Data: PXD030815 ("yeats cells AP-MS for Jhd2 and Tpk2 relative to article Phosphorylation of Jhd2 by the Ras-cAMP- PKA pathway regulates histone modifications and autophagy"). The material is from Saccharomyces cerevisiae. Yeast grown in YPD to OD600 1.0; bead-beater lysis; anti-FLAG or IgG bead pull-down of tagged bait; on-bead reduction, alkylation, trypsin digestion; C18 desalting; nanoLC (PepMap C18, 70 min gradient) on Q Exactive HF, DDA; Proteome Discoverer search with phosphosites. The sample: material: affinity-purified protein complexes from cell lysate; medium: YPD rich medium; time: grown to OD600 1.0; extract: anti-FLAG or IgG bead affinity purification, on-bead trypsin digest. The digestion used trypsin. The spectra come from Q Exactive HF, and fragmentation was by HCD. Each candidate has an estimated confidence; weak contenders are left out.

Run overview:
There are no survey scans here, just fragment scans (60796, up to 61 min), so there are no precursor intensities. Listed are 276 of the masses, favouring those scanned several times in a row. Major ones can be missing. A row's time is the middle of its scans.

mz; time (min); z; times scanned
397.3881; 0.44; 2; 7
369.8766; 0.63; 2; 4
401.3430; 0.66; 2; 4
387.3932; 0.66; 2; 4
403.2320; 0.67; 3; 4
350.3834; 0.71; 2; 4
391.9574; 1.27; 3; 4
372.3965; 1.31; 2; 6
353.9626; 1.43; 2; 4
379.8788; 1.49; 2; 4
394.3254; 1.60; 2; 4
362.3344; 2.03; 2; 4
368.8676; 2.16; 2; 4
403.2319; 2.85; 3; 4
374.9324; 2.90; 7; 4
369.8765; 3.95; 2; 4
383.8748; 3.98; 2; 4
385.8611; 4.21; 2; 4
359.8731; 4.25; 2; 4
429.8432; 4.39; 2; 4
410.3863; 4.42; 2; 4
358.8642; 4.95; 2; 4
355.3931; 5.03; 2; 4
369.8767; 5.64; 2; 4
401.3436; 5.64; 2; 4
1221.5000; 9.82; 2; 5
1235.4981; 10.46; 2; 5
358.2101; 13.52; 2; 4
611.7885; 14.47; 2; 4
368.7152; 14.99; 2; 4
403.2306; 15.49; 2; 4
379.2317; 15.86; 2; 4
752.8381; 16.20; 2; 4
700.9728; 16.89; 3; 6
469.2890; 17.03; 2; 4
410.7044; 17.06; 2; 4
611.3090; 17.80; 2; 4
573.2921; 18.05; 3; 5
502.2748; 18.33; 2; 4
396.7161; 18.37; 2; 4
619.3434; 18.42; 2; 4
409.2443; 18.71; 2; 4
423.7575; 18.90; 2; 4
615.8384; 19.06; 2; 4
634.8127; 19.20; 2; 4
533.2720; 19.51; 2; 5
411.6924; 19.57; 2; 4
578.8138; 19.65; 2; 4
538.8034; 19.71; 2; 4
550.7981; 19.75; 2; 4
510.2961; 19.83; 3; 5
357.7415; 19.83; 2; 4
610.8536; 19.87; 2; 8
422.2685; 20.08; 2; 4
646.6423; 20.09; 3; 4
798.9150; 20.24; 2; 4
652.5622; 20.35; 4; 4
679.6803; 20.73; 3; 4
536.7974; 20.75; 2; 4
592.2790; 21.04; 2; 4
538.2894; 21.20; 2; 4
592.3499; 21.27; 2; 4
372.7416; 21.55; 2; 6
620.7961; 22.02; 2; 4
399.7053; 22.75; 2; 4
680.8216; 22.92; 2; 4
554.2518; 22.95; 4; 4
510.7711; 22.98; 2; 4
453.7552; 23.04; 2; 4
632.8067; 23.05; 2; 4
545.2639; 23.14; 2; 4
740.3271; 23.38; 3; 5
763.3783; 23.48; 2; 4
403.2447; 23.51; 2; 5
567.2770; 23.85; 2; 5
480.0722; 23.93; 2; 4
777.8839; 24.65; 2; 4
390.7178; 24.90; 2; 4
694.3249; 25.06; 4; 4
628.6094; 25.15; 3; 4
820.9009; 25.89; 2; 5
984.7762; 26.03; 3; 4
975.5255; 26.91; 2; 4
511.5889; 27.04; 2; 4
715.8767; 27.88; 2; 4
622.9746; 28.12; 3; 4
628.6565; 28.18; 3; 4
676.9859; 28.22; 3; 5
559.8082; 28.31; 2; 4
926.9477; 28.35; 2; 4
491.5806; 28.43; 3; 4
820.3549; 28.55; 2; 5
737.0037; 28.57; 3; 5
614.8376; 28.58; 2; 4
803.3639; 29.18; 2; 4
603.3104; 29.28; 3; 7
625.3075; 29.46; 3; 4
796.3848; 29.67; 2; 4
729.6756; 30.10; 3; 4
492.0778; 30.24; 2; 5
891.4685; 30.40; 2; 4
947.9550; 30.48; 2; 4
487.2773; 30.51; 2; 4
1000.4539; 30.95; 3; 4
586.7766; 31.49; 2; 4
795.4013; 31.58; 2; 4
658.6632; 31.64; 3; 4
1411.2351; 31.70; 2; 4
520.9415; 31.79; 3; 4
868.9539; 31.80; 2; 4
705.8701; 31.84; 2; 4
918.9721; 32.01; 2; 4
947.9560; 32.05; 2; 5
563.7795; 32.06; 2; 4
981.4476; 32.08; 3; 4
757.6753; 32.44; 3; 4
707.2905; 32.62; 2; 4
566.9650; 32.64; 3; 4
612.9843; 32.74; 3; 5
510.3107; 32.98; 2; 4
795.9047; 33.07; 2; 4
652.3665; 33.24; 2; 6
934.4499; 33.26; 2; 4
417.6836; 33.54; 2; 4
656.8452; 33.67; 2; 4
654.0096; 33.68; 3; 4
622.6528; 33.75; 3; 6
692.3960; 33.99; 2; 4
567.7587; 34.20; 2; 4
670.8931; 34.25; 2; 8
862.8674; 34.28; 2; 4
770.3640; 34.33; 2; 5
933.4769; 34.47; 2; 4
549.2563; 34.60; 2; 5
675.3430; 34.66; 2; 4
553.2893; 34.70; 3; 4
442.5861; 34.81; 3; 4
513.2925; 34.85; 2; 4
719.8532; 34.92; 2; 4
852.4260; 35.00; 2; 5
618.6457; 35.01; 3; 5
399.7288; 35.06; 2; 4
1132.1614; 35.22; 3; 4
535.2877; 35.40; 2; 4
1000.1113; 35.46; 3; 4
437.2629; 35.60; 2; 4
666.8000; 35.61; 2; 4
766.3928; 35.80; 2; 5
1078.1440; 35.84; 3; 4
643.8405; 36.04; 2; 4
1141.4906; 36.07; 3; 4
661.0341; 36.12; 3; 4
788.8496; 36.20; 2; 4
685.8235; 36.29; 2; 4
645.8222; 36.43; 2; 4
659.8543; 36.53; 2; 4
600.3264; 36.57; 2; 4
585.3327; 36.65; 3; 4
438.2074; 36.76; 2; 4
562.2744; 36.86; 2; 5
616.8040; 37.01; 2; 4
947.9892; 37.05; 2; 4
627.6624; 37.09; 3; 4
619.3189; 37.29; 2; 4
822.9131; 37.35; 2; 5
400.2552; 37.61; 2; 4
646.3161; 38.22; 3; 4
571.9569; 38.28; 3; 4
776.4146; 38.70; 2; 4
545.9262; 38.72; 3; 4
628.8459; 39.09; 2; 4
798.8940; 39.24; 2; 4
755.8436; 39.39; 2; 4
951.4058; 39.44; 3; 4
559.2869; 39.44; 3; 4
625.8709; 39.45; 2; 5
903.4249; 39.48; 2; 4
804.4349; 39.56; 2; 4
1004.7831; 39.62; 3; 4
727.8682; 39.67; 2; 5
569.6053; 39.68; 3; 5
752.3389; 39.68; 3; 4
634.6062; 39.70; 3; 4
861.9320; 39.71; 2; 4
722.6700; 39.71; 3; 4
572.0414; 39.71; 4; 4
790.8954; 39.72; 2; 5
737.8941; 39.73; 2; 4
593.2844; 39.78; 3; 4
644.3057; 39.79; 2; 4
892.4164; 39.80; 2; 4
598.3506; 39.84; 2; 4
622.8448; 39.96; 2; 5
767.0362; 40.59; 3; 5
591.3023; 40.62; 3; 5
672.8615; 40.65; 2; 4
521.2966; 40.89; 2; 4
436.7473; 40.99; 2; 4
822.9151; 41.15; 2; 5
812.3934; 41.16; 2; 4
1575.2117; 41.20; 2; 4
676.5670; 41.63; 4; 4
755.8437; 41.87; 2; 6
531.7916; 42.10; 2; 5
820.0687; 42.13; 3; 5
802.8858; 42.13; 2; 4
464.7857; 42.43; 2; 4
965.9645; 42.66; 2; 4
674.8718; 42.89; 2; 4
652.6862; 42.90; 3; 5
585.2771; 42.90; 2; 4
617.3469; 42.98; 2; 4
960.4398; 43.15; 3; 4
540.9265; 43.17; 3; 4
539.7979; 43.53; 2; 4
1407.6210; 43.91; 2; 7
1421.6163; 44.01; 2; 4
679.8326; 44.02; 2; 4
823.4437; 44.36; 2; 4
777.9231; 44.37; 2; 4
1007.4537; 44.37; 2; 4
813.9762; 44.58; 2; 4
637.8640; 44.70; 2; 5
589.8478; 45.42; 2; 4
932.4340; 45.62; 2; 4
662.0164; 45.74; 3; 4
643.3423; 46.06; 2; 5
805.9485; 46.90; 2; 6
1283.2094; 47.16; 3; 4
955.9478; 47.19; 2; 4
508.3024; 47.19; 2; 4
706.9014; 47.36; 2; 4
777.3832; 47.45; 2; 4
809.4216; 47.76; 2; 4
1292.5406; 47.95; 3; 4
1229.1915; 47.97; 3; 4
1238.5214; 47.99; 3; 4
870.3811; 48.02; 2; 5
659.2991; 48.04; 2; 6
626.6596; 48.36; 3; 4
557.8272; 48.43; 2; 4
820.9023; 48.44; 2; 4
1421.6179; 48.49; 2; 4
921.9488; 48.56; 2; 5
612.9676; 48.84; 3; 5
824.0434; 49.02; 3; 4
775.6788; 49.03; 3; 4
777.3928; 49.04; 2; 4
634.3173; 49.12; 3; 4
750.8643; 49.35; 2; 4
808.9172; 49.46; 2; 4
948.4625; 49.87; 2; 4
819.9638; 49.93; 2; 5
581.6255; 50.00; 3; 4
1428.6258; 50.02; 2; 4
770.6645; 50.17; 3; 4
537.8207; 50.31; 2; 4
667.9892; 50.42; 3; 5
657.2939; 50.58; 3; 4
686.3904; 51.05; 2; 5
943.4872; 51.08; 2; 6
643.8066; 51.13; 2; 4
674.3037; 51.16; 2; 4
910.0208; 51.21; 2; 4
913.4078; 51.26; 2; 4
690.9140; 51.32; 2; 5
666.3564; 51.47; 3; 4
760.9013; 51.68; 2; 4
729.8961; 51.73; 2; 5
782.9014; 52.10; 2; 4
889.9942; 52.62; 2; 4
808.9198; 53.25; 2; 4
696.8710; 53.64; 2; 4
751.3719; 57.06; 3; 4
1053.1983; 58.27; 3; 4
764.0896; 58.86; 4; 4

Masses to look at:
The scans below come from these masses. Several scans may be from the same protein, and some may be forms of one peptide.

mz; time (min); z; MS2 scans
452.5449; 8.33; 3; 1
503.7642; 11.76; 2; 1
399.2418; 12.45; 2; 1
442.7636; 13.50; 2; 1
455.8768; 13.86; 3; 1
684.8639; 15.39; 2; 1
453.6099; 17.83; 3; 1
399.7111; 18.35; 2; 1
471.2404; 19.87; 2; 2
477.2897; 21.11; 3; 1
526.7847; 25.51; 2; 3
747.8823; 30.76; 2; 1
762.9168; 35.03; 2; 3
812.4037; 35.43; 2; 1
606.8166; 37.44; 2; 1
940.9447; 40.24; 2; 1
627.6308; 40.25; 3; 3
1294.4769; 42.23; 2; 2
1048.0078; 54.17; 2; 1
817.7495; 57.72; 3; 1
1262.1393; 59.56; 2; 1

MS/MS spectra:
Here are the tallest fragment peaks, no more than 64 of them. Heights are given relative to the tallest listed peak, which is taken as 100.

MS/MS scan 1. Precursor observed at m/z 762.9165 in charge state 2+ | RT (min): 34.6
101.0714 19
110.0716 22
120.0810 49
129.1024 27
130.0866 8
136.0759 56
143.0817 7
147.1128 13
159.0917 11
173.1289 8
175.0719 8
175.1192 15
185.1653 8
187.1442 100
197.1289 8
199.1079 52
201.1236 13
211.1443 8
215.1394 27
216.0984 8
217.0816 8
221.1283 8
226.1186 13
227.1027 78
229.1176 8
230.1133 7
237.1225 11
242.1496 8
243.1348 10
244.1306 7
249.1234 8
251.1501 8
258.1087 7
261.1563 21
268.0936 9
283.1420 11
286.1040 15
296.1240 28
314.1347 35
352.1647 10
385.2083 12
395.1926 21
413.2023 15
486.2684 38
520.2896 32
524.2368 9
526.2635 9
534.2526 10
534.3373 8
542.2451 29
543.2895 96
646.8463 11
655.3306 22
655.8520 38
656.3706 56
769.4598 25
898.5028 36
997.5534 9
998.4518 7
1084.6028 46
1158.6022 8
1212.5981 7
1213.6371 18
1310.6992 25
Leading candidate: TLPESVEILGPQNK
How sure: 99%
Protein: Ribosome-associated complex subunit SSZ1 (SSZ1, P38788)
Ions assigned: 147.1128 y(1), 261.1563 y(2), 486.2684 y(4), 543.2895 y(5), 656.3706 y(6), 769.4598 y(7), 898.5028 y(8), 1084.6028 y(10), 1213.6371 y(11), 1310.6992 y(12), 655.8520 y(12)²⁺, 215.1394 b(2), 129.1024 y(1)-H2O, 130.0866 y(1)-NH3, 244.1306 y(2)-NH3, 526.2635 y(5)-NH3, 646.8463 y(12)-H2O²⁺, 197.1289 b(2)-H2O, 187.1442 a(2), 199.1079 internal PE-CO, 201.1236 internal VE-CO, 211.1443 internal LP, 217.0816 internal ES, 226.1186 internal PQ, 227.1027 internal PE, 229.1176 internal VE, 243.1348 internal EI, 283.1420 internal GPQ, 296.1240 internal PES-H2O, 314.1347 internal PES, 413.2023 internal PESV, 542.2451 internal PESVE, 655.3306 internal PESVEI, 101.0714 imm. Q

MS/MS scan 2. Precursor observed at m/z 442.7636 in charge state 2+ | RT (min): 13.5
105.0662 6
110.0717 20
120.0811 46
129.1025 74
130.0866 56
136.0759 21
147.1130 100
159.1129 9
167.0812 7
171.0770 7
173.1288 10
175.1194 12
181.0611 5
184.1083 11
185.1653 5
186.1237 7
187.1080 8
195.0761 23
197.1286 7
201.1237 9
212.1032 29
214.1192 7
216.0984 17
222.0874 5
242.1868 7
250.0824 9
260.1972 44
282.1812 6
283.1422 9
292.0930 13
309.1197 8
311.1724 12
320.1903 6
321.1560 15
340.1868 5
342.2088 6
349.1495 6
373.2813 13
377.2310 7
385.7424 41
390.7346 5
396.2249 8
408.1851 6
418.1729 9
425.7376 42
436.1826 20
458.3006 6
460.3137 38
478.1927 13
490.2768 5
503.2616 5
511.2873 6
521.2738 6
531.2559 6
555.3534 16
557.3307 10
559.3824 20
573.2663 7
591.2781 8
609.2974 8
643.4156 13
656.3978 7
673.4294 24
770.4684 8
Leading candidate: NPNVSLIK
How sure: 99%
Protein: Large ribosomal subunit protein eL33A (RPL33A, P05744) (or a close relative)
Ions assigned: 147.1130 y(1), 260.1972 y(2), 373.2813 y(3), 460.3137 y(4), 559.3824 y(5), 673.4294 y(6), 385.7424 y(7)²⁺, 212.1032 b(2), 129.1025 y(1)-H2O, 130.0866 y(1)-NH3, 242.1868 y(2)-H2O, 656.3978 y(6)-NH3, 377.2310 y(7)-NH3²⁺, 195.0761 b(2)-NH3, 309.1197 b(3)-NH3, 408.1851 b(4)-NH3, 184.1083 a(2), 159.1129 internal VS-CO, 173.1288 internal SL-CO, 186.1237 internal NV-CO, 187.1080 internal VS, 201.1237 internal SL, 214.1192 internal NV, 311.1724 internal PNV, 511.2873 internal PNVSL

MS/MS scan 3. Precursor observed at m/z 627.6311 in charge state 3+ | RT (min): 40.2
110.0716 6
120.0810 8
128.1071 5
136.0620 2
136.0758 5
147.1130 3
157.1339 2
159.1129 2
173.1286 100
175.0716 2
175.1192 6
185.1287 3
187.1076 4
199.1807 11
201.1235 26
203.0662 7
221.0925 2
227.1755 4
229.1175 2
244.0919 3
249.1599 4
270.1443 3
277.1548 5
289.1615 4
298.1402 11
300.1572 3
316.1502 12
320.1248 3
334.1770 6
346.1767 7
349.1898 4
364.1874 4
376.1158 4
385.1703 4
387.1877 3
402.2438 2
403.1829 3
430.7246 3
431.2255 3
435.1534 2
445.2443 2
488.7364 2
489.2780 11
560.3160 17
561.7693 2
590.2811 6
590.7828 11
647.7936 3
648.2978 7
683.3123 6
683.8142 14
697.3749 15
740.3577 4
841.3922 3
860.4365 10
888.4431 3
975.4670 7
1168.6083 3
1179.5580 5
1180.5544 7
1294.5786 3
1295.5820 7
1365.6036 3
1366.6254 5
Leading candidate: SIDSLADGFDYHASINR
How sure: 99%
Protein: Ribosome-associated complex subunit SSZ1 (SSZ1, P38788)
Ions assigned: 175.1192 y(1), 289.1615 y(2), 402.2438 y(3), 489.2780 y(4), 560.3160 y(5), 697.3749 y(6), 349.1898 y(6)²⁺, 860.4365 y(7), 430.7246 y(7)²⁺, 975.4670 y(8), 561.7693 y(9)²⁺, 1179.5580 y(10), 590.2811 y(10)²⁺, 1294.5786 y(11), 647.7936 y(11)²⁺, 683.3123 y(12)²⁺, 201.1235 b(2), 316.1502 b(3), 403.1829 b(4), 298.1402 b(3)-H2O, 385.1703 b(4)-H2O, 173.1286 a(2), 157.1339 internal LA-CO, 175.0716 internal DS-CO, 185.1287 internal LA, 203.0662 internal DS, 229.1175 internal ID, 244.0919 internal ADG, 300.1572 internal LAD, 320.1248 internal DGF, 387.1877 internal DSLA, 435.1534 internal DGFD, 110.0716 imm. H, 120.0810 imm. F, 136.0758 imm. Y, 431.2255 y(7)²⁺ 13C, 1180.5544 y(10) 13C

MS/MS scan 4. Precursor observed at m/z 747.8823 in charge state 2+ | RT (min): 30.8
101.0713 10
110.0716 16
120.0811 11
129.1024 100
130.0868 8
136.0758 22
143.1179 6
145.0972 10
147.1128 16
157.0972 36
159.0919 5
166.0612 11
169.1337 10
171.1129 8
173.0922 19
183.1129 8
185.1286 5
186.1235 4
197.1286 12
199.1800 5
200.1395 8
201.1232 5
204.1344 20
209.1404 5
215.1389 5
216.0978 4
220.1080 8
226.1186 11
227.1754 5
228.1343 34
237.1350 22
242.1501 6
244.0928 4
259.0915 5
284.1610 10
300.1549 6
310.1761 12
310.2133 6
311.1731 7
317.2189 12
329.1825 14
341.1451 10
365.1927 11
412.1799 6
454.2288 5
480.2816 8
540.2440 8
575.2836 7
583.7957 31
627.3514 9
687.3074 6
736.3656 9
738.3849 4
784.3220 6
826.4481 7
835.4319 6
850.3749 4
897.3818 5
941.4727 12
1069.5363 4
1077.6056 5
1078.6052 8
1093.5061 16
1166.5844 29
Leading candidate: GVATPQDAQFYLGK
How sure: 99%
Protein: Large ribosomal subunit protein eL33A (RPL33A, P05744)
Ions assigned: 147.1128 y(1), 204.1344 y(2), 317.2189 y(3), 480.2816 y(4), 627.3514 y(5), 826.4481 y(7), 941.4727 y(8), 1069.5363 y(9), 1166.5844 y(10), 583.7957 y(10)²⁺, 157.0972 b(2), 228.1343 b(3), 329.1825 b(4), 130.0868 y(1)-NH3, 186.1235 y(2)-H2O, 738.3849 y(6)-NH3, 575.2836 y(10)-NH3²⁺, 311.1731 b(4)-H2O, 129.1024 a(2), 200.1395 a(3), 143.1179 internal VA-CO, 145.0972 internal AT-CO, 171.1129 internal VA, 173.0922 internal AT, 216.0978 internal QD-CO, 226.1186 internal PQ, 244.0928 internal QD, 341.1451 internal PQD, 412.1799 internal PQDA, 540.2440 internal PQDAQ, 687.3074 internal PQDAQF, 101.0713 imm. Q, 120.0811 imm. F, 136.0758 imm. Y

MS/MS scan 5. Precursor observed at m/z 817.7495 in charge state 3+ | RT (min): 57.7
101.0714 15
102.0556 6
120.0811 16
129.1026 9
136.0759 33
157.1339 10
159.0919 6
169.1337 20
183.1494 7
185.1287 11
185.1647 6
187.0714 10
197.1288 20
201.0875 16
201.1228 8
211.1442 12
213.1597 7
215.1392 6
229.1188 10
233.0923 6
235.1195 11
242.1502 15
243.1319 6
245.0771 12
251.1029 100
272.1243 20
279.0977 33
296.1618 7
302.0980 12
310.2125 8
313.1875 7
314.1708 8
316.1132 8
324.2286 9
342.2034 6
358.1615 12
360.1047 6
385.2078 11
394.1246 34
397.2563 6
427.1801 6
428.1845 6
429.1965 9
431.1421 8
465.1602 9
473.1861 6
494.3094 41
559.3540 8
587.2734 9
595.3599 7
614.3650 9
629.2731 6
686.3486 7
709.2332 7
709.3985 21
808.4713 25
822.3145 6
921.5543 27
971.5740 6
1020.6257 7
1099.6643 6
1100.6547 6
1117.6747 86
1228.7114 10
Leading candidate: DYDADELAEALQPVIVNTPHLK
How sure: 99%
Protein: Ribosome-associated complex subunit SSZ1 (SSZ1, P38788)
Ions assigned: 397.2563 y(3), 494.3094 y(4), 595.3599 y(5), 709.3985 y(6), 808.4713 y(7), 921.5543 y(8), 1020.6257 y(9), 1117.6747 y(10), 279.0977 b(2), 394.1246 b(3), 465.1602 b(4), 709.2332 b(6), 822.3145 b(7), 129.1026 y(1)-H2O, 1099.6643 y(10)-H2O, 1100.6547 y(10)-NH3, 1228.7114 y(11)-NH3, 614.3650 y(11)-H2O²⁺, 251.1029 a(2), 157.1339 internal LA-CO, 169.1337 internal PV-CO, 185.1287 internal LA, 185.1647 internal VI-CO, 187.0714 internal DA, 197.1288 internal PV, 201.0875 internal AE, 213.1597 internal VI, 235.1195 internal PH, 242.1502 internal LQ, 245.0771 internal DE, 272.1243 internal AEA, 296.1618 internal ELA-H2O, 302.0980 internal DAD, 310.2125 internal PVI, 313.1875 internal ALQ, 314.1708 internal ELA, 316.1132 internal ADE, 358.1615 internal DEL, 385.2078 internal LAEA, 429.1965 internal ADEL, 431.1421 internal DADE, 101.0714 imm. Q, 102.0556 imm. E, 136.0759 imm. Y

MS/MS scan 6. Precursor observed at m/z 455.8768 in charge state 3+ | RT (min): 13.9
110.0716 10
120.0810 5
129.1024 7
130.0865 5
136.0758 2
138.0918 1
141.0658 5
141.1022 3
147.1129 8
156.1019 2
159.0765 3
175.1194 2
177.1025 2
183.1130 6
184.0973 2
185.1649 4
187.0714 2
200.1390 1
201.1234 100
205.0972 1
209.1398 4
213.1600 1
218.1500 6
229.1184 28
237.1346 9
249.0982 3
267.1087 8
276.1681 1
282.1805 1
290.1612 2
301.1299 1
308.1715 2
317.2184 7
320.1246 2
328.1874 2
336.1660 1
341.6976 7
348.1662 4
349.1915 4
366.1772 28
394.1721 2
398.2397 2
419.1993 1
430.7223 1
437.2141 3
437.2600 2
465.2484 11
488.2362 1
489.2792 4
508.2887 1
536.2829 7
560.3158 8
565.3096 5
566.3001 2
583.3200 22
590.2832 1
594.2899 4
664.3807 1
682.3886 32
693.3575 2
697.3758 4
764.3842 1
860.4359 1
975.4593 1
Against scan 3, this peptide measures about 515.26 Da lighter. Recurring here: that scan's y(4), y(5), y(6), y(6)²⁺, y(7), y(7)²⁺, y(8) and y(10)²⁺.
Leading candidate: ADGFDYHASINR
How sure: 90%
Protein: Ribosome-associated complex subunit SSZ1 (SSZ1, P38788)
Ions assigned: 175.1194 y(1), 489.2792 y(4), 560.3158 y(5), 697.3758 y(6), 349.1915 y(6)²⁺, 860.4359 y(7), 430.7223 y(7)²⁺, 975.4593 y(8), 488.2362 y(8)²⁺, 590.2832 y(10)²⁺, 187.0714 b(2), 159.0765 a(2), 110.0716 imm. H, 120.0810 imm. F, 136.0758 imm. Y

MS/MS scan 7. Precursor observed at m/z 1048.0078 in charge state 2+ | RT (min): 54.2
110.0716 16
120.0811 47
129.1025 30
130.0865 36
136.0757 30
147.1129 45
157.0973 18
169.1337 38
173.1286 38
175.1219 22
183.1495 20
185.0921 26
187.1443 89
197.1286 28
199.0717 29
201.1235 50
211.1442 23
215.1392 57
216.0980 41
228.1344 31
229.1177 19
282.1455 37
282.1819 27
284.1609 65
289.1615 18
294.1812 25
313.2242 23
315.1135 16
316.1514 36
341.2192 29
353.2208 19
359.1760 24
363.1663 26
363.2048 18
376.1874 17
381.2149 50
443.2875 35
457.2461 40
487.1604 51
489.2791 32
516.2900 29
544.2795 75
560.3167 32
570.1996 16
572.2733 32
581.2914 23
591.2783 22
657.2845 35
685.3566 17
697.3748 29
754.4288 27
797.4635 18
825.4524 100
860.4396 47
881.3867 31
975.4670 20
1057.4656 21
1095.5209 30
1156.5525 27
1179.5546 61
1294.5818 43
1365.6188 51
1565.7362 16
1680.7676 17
Compared with scan 3, this peptide measures about 214.13 Da heavier. The peaks in common include scan 3's y(2), y(4), y(5), y(6), y(7), y(8), y(10) and y(11).
Leading candidate: TISIDSLADGFDYHASINR
How sure: 99%
Protein: Ribosome-associated complex subunit SSZ1 (SSZ1, P38788)
Ions assigned: 175.1219 y(1), 289.1615 y(2), 489.2791 y(4), 560.3167 y(5), 697.3748 y(6), 860.4396 y(7), 975.4670 y(8), 1179.5546 y(10), 1294.5818 y(11), 1365.6188 y(12), 1565.7362 y(14), 1680.7676 y(15), 215.1392 b(2), 197.1286 b(2)-H2O, 284.1609 b(3)-H2O, 187.1443 a(2), 316.1514 internal SID, 110.0716 imm. H, 120.0811 imm. F, 136.0757 imm. Y

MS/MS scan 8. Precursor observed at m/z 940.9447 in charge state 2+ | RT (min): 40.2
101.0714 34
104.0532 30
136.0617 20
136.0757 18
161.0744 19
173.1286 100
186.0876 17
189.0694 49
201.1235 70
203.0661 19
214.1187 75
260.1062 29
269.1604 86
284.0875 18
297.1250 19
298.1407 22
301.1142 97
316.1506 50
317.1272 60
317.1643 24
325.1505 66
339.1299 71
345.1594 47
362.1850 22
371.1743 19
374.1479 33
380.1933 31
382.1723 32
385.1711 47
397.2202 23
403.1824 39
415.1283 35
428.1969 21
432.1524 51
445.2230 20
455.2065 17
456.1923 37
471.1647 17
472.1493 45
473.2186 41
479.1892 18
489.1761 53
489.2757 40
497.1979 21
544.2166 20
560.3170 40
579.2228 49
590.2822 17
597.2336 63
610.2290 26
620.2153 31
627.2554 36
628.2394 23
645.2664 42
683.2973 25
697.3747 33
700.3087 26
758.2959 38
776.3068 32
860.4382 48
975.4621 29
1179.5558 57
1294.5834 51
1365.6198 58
The same neutral mass as scan 3, in a different charge state and at about the same time. The peaks in common include scan 3's y(4), y(5), y(6), y(7), y(8), y(10), y(10)²⁺ and y(11).
Leading candidate: SIDSLADGFDYHASINR
How sure: 99%
Protein: Ribosome-associated complex subunit SSZ1 (SSZ1, P38788)
Ions assigned: 489.2757 y(4), 560.3170 y(5), 697.3747 y(6), 860.4382 y(7), 975.4621 y(8), 1179.5558 y(10), 590.2822 y(10)²⁺, 1294.5834 y(11), 1365.6198 y(12), 201.1235 b(2), 316.1506 b(3), 403.1824 b(4), 298.1407 b(3)-H2O, 385.1711 b(4)-H2O, 173.1286 a(2), 136.0757 imm. Y

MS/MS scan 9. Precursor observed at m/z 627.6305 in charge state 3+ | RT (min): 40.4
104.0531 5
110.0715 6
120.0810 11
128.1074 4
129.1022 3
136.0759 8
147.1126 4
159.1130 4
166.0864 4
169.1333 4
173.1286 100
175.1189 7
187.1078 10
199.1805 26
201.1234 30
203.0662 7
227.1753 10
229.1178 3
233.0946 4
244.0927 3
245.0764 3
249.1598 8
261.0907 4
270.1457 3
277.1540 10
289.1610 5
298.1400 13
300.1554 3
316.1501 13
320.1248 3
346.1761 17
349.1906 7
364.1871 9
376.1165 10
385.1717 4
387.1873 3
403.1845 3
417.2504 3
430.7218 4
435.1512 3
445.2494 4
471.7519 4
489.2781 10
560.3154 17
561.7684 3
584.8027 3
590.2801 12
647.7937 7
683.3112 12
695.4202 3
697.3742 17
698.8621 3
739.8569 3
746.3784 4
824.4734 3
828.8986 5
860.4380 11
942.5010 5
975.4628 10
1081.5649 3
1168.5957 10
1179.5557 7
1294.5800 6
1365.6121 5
The same precursor as scan 3 and at about the same time. Shared peaks include scan 3's y(7)²⁺, y(8), y(9)²⁺, y(10), y(10)²⁺, y(11), y(11)²⁺ and y(12)²⁺.
Leading candidate: SIDSLADGFDYHASINR
How sure: 99%
Protein: Ribosome-associated complex subunit SSZ1 (SSZ1, P38788)
Ions assigned: 175.1189 y(1), 289.1610 y(2), 489.2781 y(4), 560.3154 y(5), 697.3742 y(6), 349.1906 y(6)²⁺, 860.4380 y(7), 430.7218 y(7)²⁺, 975.4628 y(8), 561.7684 y(9)²⁺, 1179.5557 y(10), 590.2801 y(10)²⁺, 1294.5800 y(11), 647.7937 y(11)²⁺, 1365.6121 y(12), 683.3112 y(12)²⁺, 739.8569 y(13)²⁺, 201.1234 b(2), 316.1501 b(3), 403.1845 b(4), 298.1400 b(3)-H2O, 385.1717 b(4)-H2O, 173.1286 a(2), 203.0662 internal DS, 229.1178 internal ID, 244.0927 internal ADG, 300.1554 internal LAD, 320.1248 internal DGF, 387.1873 internal DSLA, 435.1512 internal DGFD, 110.0715 imm. H, 120.0810 imm. F, 136.0759 imm. Y

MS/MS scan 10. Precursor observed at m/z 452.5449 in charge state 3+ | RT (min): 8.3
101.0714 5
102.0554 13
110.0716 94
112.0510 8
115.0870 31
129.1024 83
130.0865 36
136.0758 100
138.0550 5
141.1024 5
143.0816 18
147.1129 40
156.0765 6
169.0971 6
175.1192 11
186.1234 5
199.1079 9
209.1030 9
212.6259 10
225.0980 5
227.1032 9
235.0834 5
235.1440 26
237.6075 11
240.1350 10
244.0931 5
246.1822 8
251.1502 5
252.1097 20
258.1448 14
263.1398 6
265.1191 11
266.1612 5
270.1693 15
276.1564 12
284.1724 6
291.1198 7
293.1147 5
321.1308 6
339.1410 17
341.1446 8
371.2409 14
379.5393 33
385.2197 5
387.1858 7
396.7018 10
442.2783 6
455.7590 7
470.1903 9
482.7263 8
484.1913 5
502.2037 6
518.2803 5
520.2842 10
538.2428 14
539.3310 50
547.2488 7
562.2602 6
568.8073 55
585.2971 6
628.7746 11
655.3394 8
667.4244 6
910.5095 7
Leading candidate: VYEGDHHIEEK
How sure: 99%
Protein: Ribosome-associated complex subunit SSZ1 (SSZ1, P38788)
Ions assigned: 147.1129 y(1), 276.1564 y(2), 518.2803 y(4), 655.3394 y(5), 396.7018 y(6)²⁺, 482.7263 y(8)²⁺, 547.2488 y(9)²⁺, 628.7746 y(10)²⁺, 263.1398 b(2), 129.1024 y(1)-H2O, 130.0865 y(1)-NH3, 258.1448 y(2)-H2O, 387.1858 y(3)-H2O, 538.2428 y(9)-H2O²⁺, 235.1440 a(2), 102.0554 imm. E, 110.0716 imm. H, 136.0758 imm. Y

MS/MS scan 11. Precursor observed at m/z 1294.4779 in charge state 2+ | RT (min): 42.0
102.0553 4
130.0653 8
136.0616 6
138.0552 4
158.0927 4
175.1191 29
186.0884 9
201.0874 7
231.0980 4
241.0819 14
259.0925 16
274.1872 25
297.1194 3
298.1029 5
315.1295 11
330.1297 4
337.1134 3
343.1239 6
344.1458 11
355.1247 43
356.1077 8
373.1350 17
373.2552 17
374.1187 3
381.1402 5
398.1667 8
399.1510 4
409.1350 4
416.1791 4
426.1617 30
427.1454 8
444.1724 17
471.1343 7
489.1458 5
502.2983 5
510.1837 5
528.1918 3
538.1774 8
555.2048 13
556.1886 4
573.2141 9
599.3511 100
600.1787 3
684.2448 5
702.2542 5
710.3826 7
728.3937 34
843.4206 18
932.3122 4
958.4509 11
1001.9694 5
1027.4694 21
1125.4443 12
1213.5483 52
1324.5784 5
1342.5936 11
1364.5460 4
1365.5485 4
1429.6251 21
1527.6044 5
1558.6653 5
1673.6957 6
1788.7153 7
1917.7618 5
Leading candidate: EENAEEDDESEWS[+79.9663]DDEPEVVR
How sure: 99%
Protein: Ribosome-associated complex subunit SSZ1 (SSZ1, P38788)
Ions assigned: 175.1191 y(1), 274.1872 y(2), 373.2552 y(3), 502.2983 y(4), 599.3511 y(5), 728.3937 y(6), 843.4206 y(7), 958.4509 y(8), 1125.4443 y(9), 1527.6044 y(12), 259.0925 b(2), 373.1350 b(3), 444.1724 b(4), 573.2141 b(5), 702.2542 b(6), 932.3122 b(8), 158.0927 y(1)-NH3, 710.3826 y(6)-H2O, 1027.4694 y(9)-H3PO4, 1213.5483 y(10)-H3PO4, 1342.5936 y(11)-H3PO4, 1429.6251 y(12)-H3PO4, 1558.6653 y(13)-H3PO4, 1673.6957 y(14)-H3PO4, 1788.7153 y(15)-H3PO4, 1917.7618 y(16)-H3PO4, 241.0819 b(2)-H2O, 355.1247 b(3)-H2O, 356.1077 b(3)-NH3, 426.1617 b(4)-H2O, 427.1454 b(4)-NH3, 555.2048 b(5)-H2O, 556.1886 b(5)-NH3, 684.2448 b(6)-H2O, 102.0553 a(1), 231.0980 a(2), 416.1791 a(4), 186.0884 internal NA, 201.0874 internal AE, 297.1194 internal ENA-H2O, 315.1295 internal ENA, 330.1297 internal AEE, 374.1187 internal EED, 489.1458 internal EEDD

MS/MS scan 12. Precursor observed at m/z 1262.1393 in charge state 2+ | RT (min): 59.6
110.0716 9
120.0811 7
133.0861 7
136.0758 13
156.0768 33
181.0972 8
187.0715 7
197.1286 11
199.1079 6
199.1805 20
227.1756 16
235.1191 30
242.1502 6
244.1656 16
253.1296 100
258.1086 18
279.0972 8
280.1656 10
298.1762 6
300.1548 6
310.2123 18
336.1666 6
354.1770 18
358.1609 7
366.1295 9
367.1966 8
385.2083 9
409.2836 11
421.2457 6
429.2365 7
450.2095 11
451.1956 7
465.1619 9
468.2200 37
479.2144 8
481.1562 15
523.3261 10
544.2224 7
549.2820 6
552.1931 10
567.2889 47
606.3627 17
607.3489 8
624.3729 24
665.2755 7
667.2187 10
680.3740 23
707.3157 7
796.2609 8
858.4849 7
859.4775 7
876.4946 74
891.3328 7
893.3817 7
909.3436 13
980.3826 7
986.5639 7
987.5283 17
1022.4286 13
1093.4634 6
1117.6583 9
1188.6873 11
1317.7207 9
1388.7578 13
Leading candidate: LISDYDADELAEALQPVIVNTPH
How sure: 99%
Protein: Ribosome-associated complex subunit SSZ1 (SSZ1, P38788)
Ions assigned: 156.0768 y(1), 253.1296 y(2), 354.1770 y(3), 468.2200 y(4), 567.2889 y(5), 680.3740 y(6), 876.4946 y(8), 1188.6873 y(11), 1317.7207 y(12), 1388.7578 y(13), 227.1756 b(2), 429.2365 b(4), 893.3817 b(8), 1022.4286 b(9), 235.1191 y(2)-H2O, 336.1666 y(3)-H2O, 450.2095 y(4)-H2O, 451.1956 y(4)-NH3, 549.2820 y(5)-H2O, 858.4849 y(8)-H2O, 859.4775 y(8)-NH3, 987.5283 y(9)-NH3, 199.1805 a(2), 181.0972 internal TP-H2O, 187.0715 internal DA, 197.1286 internal PV, 199.1079 internal TP, 242.1502 internal LQ, 279.0972 internal DY, 310.2123 internal PVI, 358.1609 internal DEL, 366.1295 internal SDY, 385.2083 internal LAEA, 409.2836 internal PVIV, 465.1619 internal DYDA, 479.2144 internal ISDY, 481.1562 internal SDYD, 523.3261 internal PVIVN, 624.3729 internal PVIVNT, 110.0716 imm. H, 136.0758 imm. Y

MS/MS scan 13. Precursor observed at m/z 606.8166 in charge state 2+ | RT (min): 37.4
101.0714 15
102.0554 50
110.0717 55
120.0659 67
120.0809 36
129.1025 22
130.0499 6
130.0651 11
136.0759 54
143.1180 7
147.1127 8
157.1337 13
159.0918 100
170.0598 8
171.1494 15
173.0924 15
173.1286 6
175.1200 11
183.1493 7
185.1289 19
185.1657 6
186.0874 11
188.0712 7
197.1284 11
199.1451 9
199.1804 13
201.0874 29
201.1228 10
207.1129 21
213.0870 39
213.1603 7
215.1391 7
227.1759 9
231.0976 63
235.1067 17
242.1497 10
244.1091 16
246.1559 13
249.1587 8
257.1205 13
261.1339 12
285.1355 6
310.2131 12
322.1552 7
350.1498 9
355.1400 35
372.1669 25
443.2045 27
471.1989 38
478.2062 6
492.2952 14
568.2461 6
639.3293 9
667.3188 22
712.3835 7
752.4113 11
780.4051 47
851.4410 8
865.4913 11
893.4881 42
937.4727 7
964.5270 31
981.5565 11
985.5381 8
Leading candidate: GEFHPVLLAET
How sure: 99%
Protein: Ribosome-associated complex subunit SSZ1 (SSZ1, P38788)
Ions assigned: 120.0659 y(1), 471.1989 b(4), 568.2461 b(5), 667.3188 b(6), 780.4051 b(7), 893.4881 b(8), 964.5270 b(9), 102.0554 y(1)-H2O, 231.0976 y(2)-H2O, 443.2045 a(4), 639.3293 a(6), 752.4113 a(7), 865.4913 a(8), 310.2131 internal PVL, 110.0717 imm. H, 120.0809 imm. F

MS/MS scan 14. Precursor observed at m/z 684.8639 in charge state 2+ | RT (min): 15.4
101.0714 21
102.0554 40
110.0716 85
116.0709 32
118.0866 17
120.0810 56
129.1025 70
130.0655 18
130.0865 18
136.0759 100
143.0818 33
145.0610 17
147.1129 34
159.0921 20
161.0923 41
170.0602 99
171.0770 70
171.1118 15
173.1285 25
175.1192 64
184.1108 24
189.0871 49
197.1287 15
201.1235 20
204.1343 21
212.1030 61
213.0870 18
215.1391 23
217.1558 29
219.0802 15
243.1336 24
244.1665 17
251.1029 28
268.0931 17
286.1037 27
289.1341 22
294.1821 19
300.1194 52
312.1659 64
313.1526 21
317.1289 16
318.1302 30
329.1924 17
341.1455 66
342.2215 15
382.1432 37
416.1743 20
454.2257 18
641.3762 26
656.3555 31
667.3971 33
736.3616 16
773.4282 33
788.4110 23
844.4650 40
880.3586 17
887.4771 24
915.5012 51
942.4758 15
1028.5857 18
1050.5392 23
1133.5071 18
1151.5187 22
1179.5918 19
Leading candidate: PNELAASGAALQAR
How sure: 90%
Protein: Ribosome-associated complex subunit SSZ1 (SSZ1, P38788)
Ions assigned: 175.1192 y(1), 773.4282 y(8), 844.4650 y(9), 915.5012 y(10), 1028.5857 y(11), 212.1030 b(2), 341.1455 b(3), 454.2257 b(4), 184.1108 a(2), 313.1526 a(3), 101.0714 imm. Q, 102.0554 imm. E

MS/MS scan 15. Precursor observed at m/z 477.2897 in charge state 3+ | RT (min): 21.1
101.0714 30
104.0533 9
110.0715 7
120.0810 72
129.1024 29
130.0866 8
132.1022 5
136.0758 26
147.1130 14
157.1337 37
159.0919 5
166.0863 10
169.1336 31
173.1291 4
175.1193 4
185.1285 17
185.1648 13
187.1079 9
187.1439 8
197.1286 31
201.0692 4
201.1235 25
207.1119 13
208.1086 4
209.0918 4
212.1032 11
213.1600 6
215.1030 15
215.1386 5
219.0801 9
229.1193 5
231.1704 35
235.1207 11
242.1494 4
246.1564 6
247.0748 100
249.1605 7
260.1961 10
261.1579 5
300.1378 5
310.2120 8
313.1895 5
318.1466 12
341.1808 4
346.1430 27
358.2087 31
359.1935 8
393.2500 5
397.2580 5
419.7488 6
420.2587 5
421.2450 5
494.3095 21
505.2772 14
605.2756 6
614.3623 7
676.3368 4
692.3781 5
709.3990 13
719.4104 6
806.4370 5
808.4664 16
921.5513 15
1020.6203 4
Against scan 5, this peptide measures about 1021.38 Da lighter. Recurring here: scan 5's y(3), y(4), y(6), y(7), y(8) and y(9).
Leading candidate: ALQPVIVNTPHLK
How sure: 99%
Protein: Ribosome-associated complex subunit SSZ1 (SSZ1, P38788)
Ions assigned: 147.1130 y(1), 260.1961 y(2), 397.2580 y(3), 494.3095 y(4), 709.3990 y(6), 808.4664 y(7), 921.5513 y(8), 1020.6203 y(9), 185.1285 b(2), 313.1895 b(3), 129.1024 y(1)-H2O, 130.0866 y(1)-NH3, 692.3781 y(6)-NH3, 614.3623 y(11)-H2O²⁺, 157.1337 a(2), 310.2120 internal PVI, 101.0714 imm. Q, 110.0715 imm. H

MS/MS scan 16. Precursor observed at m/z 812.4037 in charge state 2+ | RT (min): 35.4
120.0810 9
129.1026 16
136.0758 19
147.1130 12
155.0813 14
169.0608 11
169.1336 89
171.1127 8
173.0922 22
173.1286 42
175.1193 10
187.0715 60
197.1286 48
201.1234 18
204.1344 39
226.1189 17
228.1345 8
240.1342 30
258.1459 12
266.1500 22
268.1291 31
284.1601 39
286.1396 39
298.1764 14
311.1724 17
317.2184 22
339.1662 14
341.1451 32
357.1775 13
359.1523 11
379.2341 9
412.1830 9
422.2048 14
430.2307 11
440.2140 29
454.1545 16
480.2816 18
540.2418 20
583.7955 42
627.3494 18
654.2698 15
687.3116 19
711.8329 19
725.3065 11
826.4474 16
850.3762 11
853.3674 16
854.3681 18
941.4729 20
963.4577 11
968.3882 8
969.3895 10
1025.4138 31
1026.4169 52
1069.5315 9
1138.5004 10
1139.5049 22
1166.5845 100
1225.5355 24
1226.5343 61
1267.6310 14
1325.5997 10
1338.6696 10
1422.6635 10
Relative to scan 4, the neutral mass is about 129.04 Da heavier. Recurring here: scan 4's y(3), y(4), y(5), y(7), y(8), y(9), y(10) and y(10)²⁺. Shifted by that mass: that scan's b(2) to 286.1396 (b(3) here), b(3) to 357.1775 (b(4) here).
Leading candidate: EGVATPQDAQFYLGK
How sure: 99%
Protein: Large ribosomal subunit protein eL33A (RPL33A, P05744)
Ions assigned: 147.1130 y(1), 204.1344 y(2), 317.2184 y(3), 480.2816 y(4), 627.3494 y(5), 826.4474 y(7), 941.4729 y(8), 1069.5315 y(9), 1166.5845 y(10), 583.7955 y(10)²⁺, 1267.6310 y(11), 1338.6696 y(12), 187.0715 b(2), 286.1396 b(3), 357.1775 b(4), 129.1026 y(1)-H2O, 169.0608 b(2)-H2O, 268.1291 b(3)-H2O, 339.1662 b(4)-H2O, 440.2140 b(5)-H2O, 258.1459 a(3), 228.1345 internal GVA, 341.1451 internal PQD, 412.1830 internal PQDA, 540.2418 internal PQDAQ, 687.3116 internal PQDAQF, 120.0810 imm. F, 136.0758 imm. Y

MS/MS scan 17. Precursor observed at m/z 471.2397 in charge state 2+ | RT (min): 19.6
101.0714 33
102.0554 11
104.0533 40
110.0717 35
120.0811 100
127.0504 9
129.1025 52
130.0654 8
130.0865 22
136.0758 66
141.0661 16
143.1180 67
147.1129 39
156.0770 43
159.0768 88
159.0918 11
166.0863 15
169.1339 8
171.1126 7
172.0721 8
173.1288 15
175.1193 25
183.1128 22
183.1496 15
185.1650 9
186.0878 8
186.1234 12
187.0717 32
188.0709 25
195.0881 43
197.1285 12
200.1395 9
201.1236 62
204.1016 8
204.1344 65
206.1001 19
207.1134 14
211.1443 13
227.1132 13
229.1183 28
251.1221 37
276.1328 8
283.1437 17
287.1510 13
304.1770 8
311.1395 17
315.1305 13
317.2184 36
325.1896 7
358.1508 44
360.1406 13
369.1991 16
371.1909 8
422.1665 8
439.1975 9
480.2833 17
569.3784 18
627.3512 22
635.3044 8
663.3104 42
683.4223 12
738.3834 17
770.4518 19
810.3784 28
Against scan 4, this peptide measures about 553.29 Da lighter. The peaks in common include that scan's y(1), y(2), y(3), y(4) and y(5).
Leading candidate: DAQFYLGK
How sure: 99%
Protein: Large ribosomal subunit protein eL33A (RPL33A, P05744)
Ions assigned: 147.1129 y(1), 204.1344 y(2), 317.2184 y(3), 480.2833 y(4), 627.3512 y(5), 187.0717 b(2), 315.1305 b(3), 129.1025 y(1)-H2O, 130.0865 y(1)-NH3, 186.1234 y(2)-H2O, 738.3834 y(6)-NH3, 159.0768 a(2), 439.1975 internal QFY, 101.0714 imm. Q, 120.0811 imm. F, 136.0758 imm. Y

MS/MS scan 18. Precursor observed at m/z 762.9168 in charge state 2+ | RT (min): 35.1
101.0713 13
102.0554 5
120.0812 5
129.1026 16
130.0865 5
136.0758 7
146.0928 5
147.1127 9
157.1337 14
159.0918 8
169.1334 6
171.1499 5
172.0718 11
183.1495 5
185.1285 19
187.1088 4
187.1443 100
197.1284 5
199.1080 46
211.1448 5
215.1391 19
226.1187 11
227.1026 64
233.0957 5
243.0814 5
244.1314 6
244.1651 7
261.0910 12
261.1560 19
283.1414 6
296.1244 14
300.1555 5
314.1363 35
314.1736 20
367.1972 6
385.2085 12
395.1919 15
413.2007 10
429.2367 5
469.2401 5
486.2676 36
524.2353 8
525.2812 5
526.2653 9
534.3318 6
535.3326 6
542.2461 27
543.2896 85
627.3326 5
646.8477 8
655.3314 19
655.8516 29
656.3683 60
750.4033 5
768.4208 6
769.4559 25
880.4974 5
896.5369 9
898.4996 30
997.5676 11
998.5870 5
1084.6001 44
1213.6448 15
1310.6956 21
Same precursor as scan 1 and at about the same time. The peaks in common include scan 1's y(5), y(6), y(7), y(8), y(10), y(11), y(12) and y(12)²⁺.
Leading candidate: TLPESVEILGPQNK
How sure: 99%
Protein: Ribosome-associated complex subunit SSZ1 (SSZ1, P38788)
Ions assigned: 147.1127 y(1), 261.1560 y(2), 486.2676 y(4), 543.2896 y(5), 656.3683 y(6), 769.4559 y(7), 898.4996 y(8), 997.5676 y(9), 1084.6001 y(10), 1213.6448 y(11), 1310.6956 y(12), 655.8516 y(12)²⁺, 215.1391 b(2), 627.3326 b(6), 129.1026 y(1)-H2O, 130.0865 y(1)-NH3, 244.1314 y(2)-NH3, 469.2401 y(4)-NH3, 526.2653 y(5)-NH3, 880.4974 y(8)-H2O, 646.8477 y(12)-H2O²⁺, 197.1284 b(2)-H2O, 187.1443 a(2), 183.1495 internal LP-CO, 187.1088 internal SV, 199.1080 internal PE-CO, 211.1448 internal LP, 226.1187 internal PQ, 227.1026 internal PE, 283.1414 internal GPQ, 296.1244 internal PES-H2O, 314.1363 internal PES, 413.2007 internal PESV, 429.2367 internal SVEI, 542.2461 internal PESVE, 655.3314 internal PESVEI, 101.0713 imm. Q, 102.0554 imm. E

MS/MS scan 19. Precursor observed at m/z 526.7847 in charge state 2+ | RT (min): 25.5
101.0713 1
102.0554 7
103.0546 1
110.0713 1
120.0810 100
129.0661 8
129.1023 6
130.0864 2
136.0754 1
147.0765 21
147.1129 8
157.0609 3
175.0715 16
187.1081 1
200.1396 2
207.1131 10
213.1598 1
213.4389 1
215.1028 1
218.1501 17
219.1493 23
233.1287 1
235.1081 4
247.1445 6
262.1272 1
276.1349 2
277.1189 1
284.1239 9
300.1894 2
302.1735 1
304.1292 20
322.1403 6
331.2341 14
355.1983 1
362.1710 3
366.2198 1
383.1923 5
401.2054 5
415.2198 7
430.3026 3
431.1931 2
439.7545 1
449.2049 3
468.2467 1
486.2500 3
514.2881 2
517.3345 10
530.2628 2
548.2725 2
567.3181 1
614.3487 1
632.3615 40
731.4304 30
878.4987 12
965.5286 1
Leading candidate: SSFVDSVIAK
How sure: 99%
Protein: Ribosome-associated complex subunit SSZ1 (SSZ1, P38788)
Ions assigned: 147.1129 y(1), 218.1501 y(2), 331.2341 y(3), 430.3026 y(4), 517.3345 y(5), 632.3615 y(6), 731.4304 y(7), 366.2198 y(7)²⁺, 878.4987 y(8), 439.7545 y(8)²⁺, 965.5286 y(9), 175.0715 b(2), 322.1403 b(3), 129.1023 y(1)-H2O, 130.0864 y(1)-NH3, 200.1396 y(2)-H2O, 614.3487 y(6)-H2O, 157.0609 b(2)-H2O, 304.1292 b(3)-H2O, 147.0765 a(2), 187.1081 internal SV, 207.1131 internal SF-CO, 213.1598 internal VI, 215.1028 internal VD, 219.1493 internal FV-CO, 235.1081 internal SF, 247.1445 internal FV, 300.1894 internal SVI, 362.1710 internal FVD, 401.2054 internal VDSV, 415.2198 internal DSVI, 449.2049 internal SFVD, 120.0810 imm. F

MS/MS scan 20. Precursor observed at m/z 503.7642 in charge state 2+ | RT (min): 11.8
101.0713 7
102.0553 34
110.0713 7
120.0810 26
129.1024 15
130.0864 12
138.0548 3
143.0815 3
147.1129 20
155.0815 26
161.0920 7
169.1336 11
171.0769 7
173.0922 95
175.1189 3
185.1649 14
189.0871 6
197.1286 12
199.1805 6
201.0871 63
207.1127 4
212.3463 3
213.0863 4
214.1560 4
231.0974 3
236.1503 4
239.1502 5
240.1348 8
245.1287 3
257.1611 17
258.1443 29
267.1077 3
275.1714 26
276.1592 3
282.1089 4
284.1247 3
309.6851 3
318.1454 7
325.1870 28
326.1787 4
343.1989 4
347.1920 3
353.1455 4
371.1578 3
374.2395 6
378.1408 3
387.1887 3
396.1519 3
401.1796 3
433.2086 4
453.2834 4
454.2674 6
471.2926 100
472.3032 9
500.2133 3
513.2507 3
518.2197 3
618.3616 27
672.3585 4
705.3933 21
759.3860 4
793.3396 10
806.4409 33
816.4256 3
Leading candidate: AETSFPVQK
How sure: 99%
Protein: Ribosome-associated complex subunit SSZ1 (SSZ1, P38788)
Ions assigned: 147.1129 y(1), 275.1714 y(2), 374.2395 y(3), 471.2926 y(4), 236.1503 y(4)²⁺, 618.3616 y(5), 309.6851 y(5)²⁺, 705.3933 y(6), 806.4409 y(7), 201.0871 b(2), 129.1024 y(1)-H2O, 130.0864 y(1)-NH3, 257.1611 y(2)-H2O, 258.1443 y(2)-NH3, 453.2834 y(4)-H2O, 454.2674 y(4)-NH3, 284.1247 b(3)-H2O, 371.1578 b(4)-H2O, 518.2197 b(5)-H2O, 173.0922 a(2), 161.0920 internal TS-CO, 169.1336 internal PV-CO, 171.0769 internal TS-H2O, 189.0871 internal TS, 197.1286 internal PV, 213.0863 internal ET-H2O, 231.0974 internal ET, 245.1287 internal FP, 325.1870 internal PVQ, 433.2086 internal TSFP, 101.0713 imm. Q, 102.0553 imm. E, 120.0810 imm. F

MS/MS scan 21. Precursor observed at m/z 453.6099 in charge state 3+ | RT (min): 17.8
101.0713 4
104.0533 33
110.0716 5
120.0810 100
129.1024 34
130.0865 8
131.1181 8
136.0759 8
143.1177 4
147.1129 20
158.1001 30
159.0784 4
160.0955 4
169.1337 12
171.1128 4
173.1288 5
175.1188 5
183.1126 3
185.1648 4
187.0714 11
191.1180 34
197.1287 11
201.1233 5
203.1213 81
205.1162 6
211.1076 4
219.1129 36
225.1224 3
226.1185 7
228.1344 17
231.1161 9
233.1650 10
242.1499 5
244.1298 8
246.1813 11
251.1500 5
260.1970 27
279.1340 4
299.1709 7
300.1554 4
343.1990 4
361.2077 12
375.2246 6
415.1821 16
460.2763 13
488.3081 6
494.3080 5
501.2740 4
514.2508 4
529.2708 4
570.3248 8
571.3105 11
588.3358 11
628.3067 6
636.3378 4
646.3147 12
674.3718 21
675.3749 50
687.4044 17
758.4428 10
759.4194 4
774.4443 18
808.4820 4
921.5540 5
Relative to scan 15, the neutral mass is about 71.04 Da lighter. Shared peaks include scan 15's y(1), y(2), y(4) and y(8). Shifted by that mass: scan 15's b(3) to 242.1499 (b(2) here).
Leading candidate: LQPVIVNTPHLK
How sure: 90%
Protein: Ribosome-associated complex subunit SSZ1 (SSZ1, P38788)
Ions assigned: 147.1129 y(1), 260.1970 y(2), 494.3080 y(4), 921.5540 y(8), 242.1499 b(2), 129.1024 y(1)-H2O, 130.0865 y(1)-NH3, 225.1224 b(2)-NH3, 101.0713 imm. Q, 110.0716 imm. H

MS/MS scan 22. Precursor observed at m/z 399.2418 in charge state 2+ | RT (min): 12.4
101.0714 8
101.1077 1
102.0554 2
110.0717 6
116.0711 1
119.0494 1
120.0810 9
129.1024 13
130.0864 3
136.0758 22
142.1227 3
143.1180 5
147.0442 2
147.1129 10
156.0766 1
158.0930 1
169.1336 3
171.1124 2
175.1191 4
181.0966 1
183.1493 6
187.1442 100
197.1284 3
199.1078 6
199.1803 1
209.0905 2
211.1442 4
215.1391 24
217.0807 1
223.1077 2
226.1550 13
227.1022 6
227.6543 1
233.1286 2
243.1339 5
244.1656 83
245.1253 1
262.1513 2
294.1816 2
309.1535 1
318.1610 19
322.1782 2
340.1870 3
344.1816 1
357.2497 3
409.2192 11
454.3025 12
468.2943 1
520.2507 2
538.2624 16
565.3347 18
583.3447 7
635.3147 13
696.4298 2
Leading candidate: TLEPIPK
How sure: 99%
Protein: Ribosome-associated complex subunit SSZ1 (SSZ1, P38788)
Ions assigned: 147.1129 y(1), 244.1656 y(2), 357.2497 y(3), 454.3025 y(4), 227.6543 y(4)²⁺, 583.3447 y(5), 696.4298 y(6), 215.1391 b(2), 344.1816 b(3), 129.1024 y(1)-H2O, 130.0864 y(1)-NH3, 226.1550 y(2)-H2O, 565.3347 y(5)-H2O, 197.1284 b(2)-H2O, 187.1442 a(2), 183.1493 internal PI-CO, 199.1078 internal EP-CO, 209.0905 internal EP-H2O, 211.1442 internal PI, 227.1022 internal EP, 243.1339 internal LE, 322.1782 internal LEP-H2O, 340.1870 internal LEP, 101.1077 imm. K, 102.0554 imm. E

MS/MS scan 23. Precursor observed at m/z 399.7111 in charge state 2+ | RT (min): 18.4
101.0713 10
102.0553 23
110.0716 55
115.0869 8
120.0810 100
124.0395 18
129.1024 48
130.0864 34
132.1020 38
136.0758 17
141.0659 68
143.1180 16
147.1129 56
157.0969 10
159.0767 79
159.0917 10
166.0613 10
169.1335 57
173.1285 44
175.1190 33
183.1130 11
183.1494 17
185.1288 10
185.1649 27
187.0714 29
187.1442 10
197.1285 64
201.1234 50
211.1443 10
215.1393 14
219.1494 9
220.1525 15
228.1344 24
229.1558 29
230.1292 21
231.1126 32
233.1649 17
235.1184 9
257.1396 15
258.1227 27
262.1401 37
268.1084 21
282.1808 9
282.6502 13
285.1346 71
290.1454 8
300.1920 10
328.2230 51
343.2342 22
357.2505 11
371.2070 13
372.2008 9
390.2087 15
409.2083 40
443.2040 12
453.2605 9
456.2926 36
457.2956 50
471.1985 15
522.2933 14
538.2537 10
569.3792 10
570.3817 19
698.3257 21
Leading candidate: unknown

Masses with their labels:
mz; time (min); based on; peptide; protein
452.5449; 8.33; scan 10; VYEGDHHIEEK; SSZ1
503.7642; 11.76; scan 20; AETSFPVQK; SSZ1
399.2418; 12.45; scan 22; TLEPIPK; SSZ1
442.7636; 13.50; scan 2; NPNVSLIK; RPL33A (or a close relative)
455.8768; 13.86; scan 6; ADGFDYHASINR; SSZ1
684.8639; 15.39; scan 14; PNELAASGAALQAR; SSZ1
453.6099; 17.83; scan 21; LQPVIVNTPHLK; SSZ1
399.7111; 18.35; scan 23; unassigned; -
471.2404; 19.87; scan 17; DAQFYLGK; RPL33A
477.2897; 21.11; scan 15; ALQPVIVNTPHLK; SSZ1
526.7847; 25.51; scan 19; SSFVDSVIAK; SSZ1
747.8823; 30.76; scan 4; GVATPQDAQFYLGK; RPL33A
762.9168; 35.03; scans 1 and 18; TLPESVEILGPQNK; SSZ1
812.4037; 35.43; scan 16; EGVATPQDAQFYLGK; RPL33A
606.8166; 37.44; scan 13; GEFHPVLLAET; SSZ1
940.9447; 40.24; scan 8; SIDSLADGFDYHASINR; SSZ1
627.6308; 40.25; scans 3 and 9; SIDSLADGFDYHASINR; SSZ1
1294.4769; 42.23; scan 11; EENAEEDDESEWS[+79.9663]DDEPEVVR; SSZ1
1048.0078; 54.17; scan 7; TISIDSLADGFDYHASINR; SSZ1
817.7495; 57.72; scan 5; DYDADELAEALQPVIVNTPHLK; SSZ1
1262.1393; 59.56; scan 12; LISDYDADELAEALQPVIVNTPH; SSZ1

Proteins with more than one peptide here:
- Scans 1, 3, 5, 6, 7, 8, 9, 10, 11, 12, 13, 14, 15, 18, 19, 20, 21 and 22: 15 peptides of Ribosome-associated complex subunit SSZ1 (SSZ1, P38788). These scans cover residues 280-298, 313-322, 352-365, 371-409, 419-435 and 450-488 of its 538 residues.
- Scans 2, 4, 16 and 17: 4 peptides of Large ribosomal subunit protein eL33A (RPL33A, P05744). These scans cover residues 24-31 and 33-47 of its 107 residues. 1 of the peptides could also come from a close relative.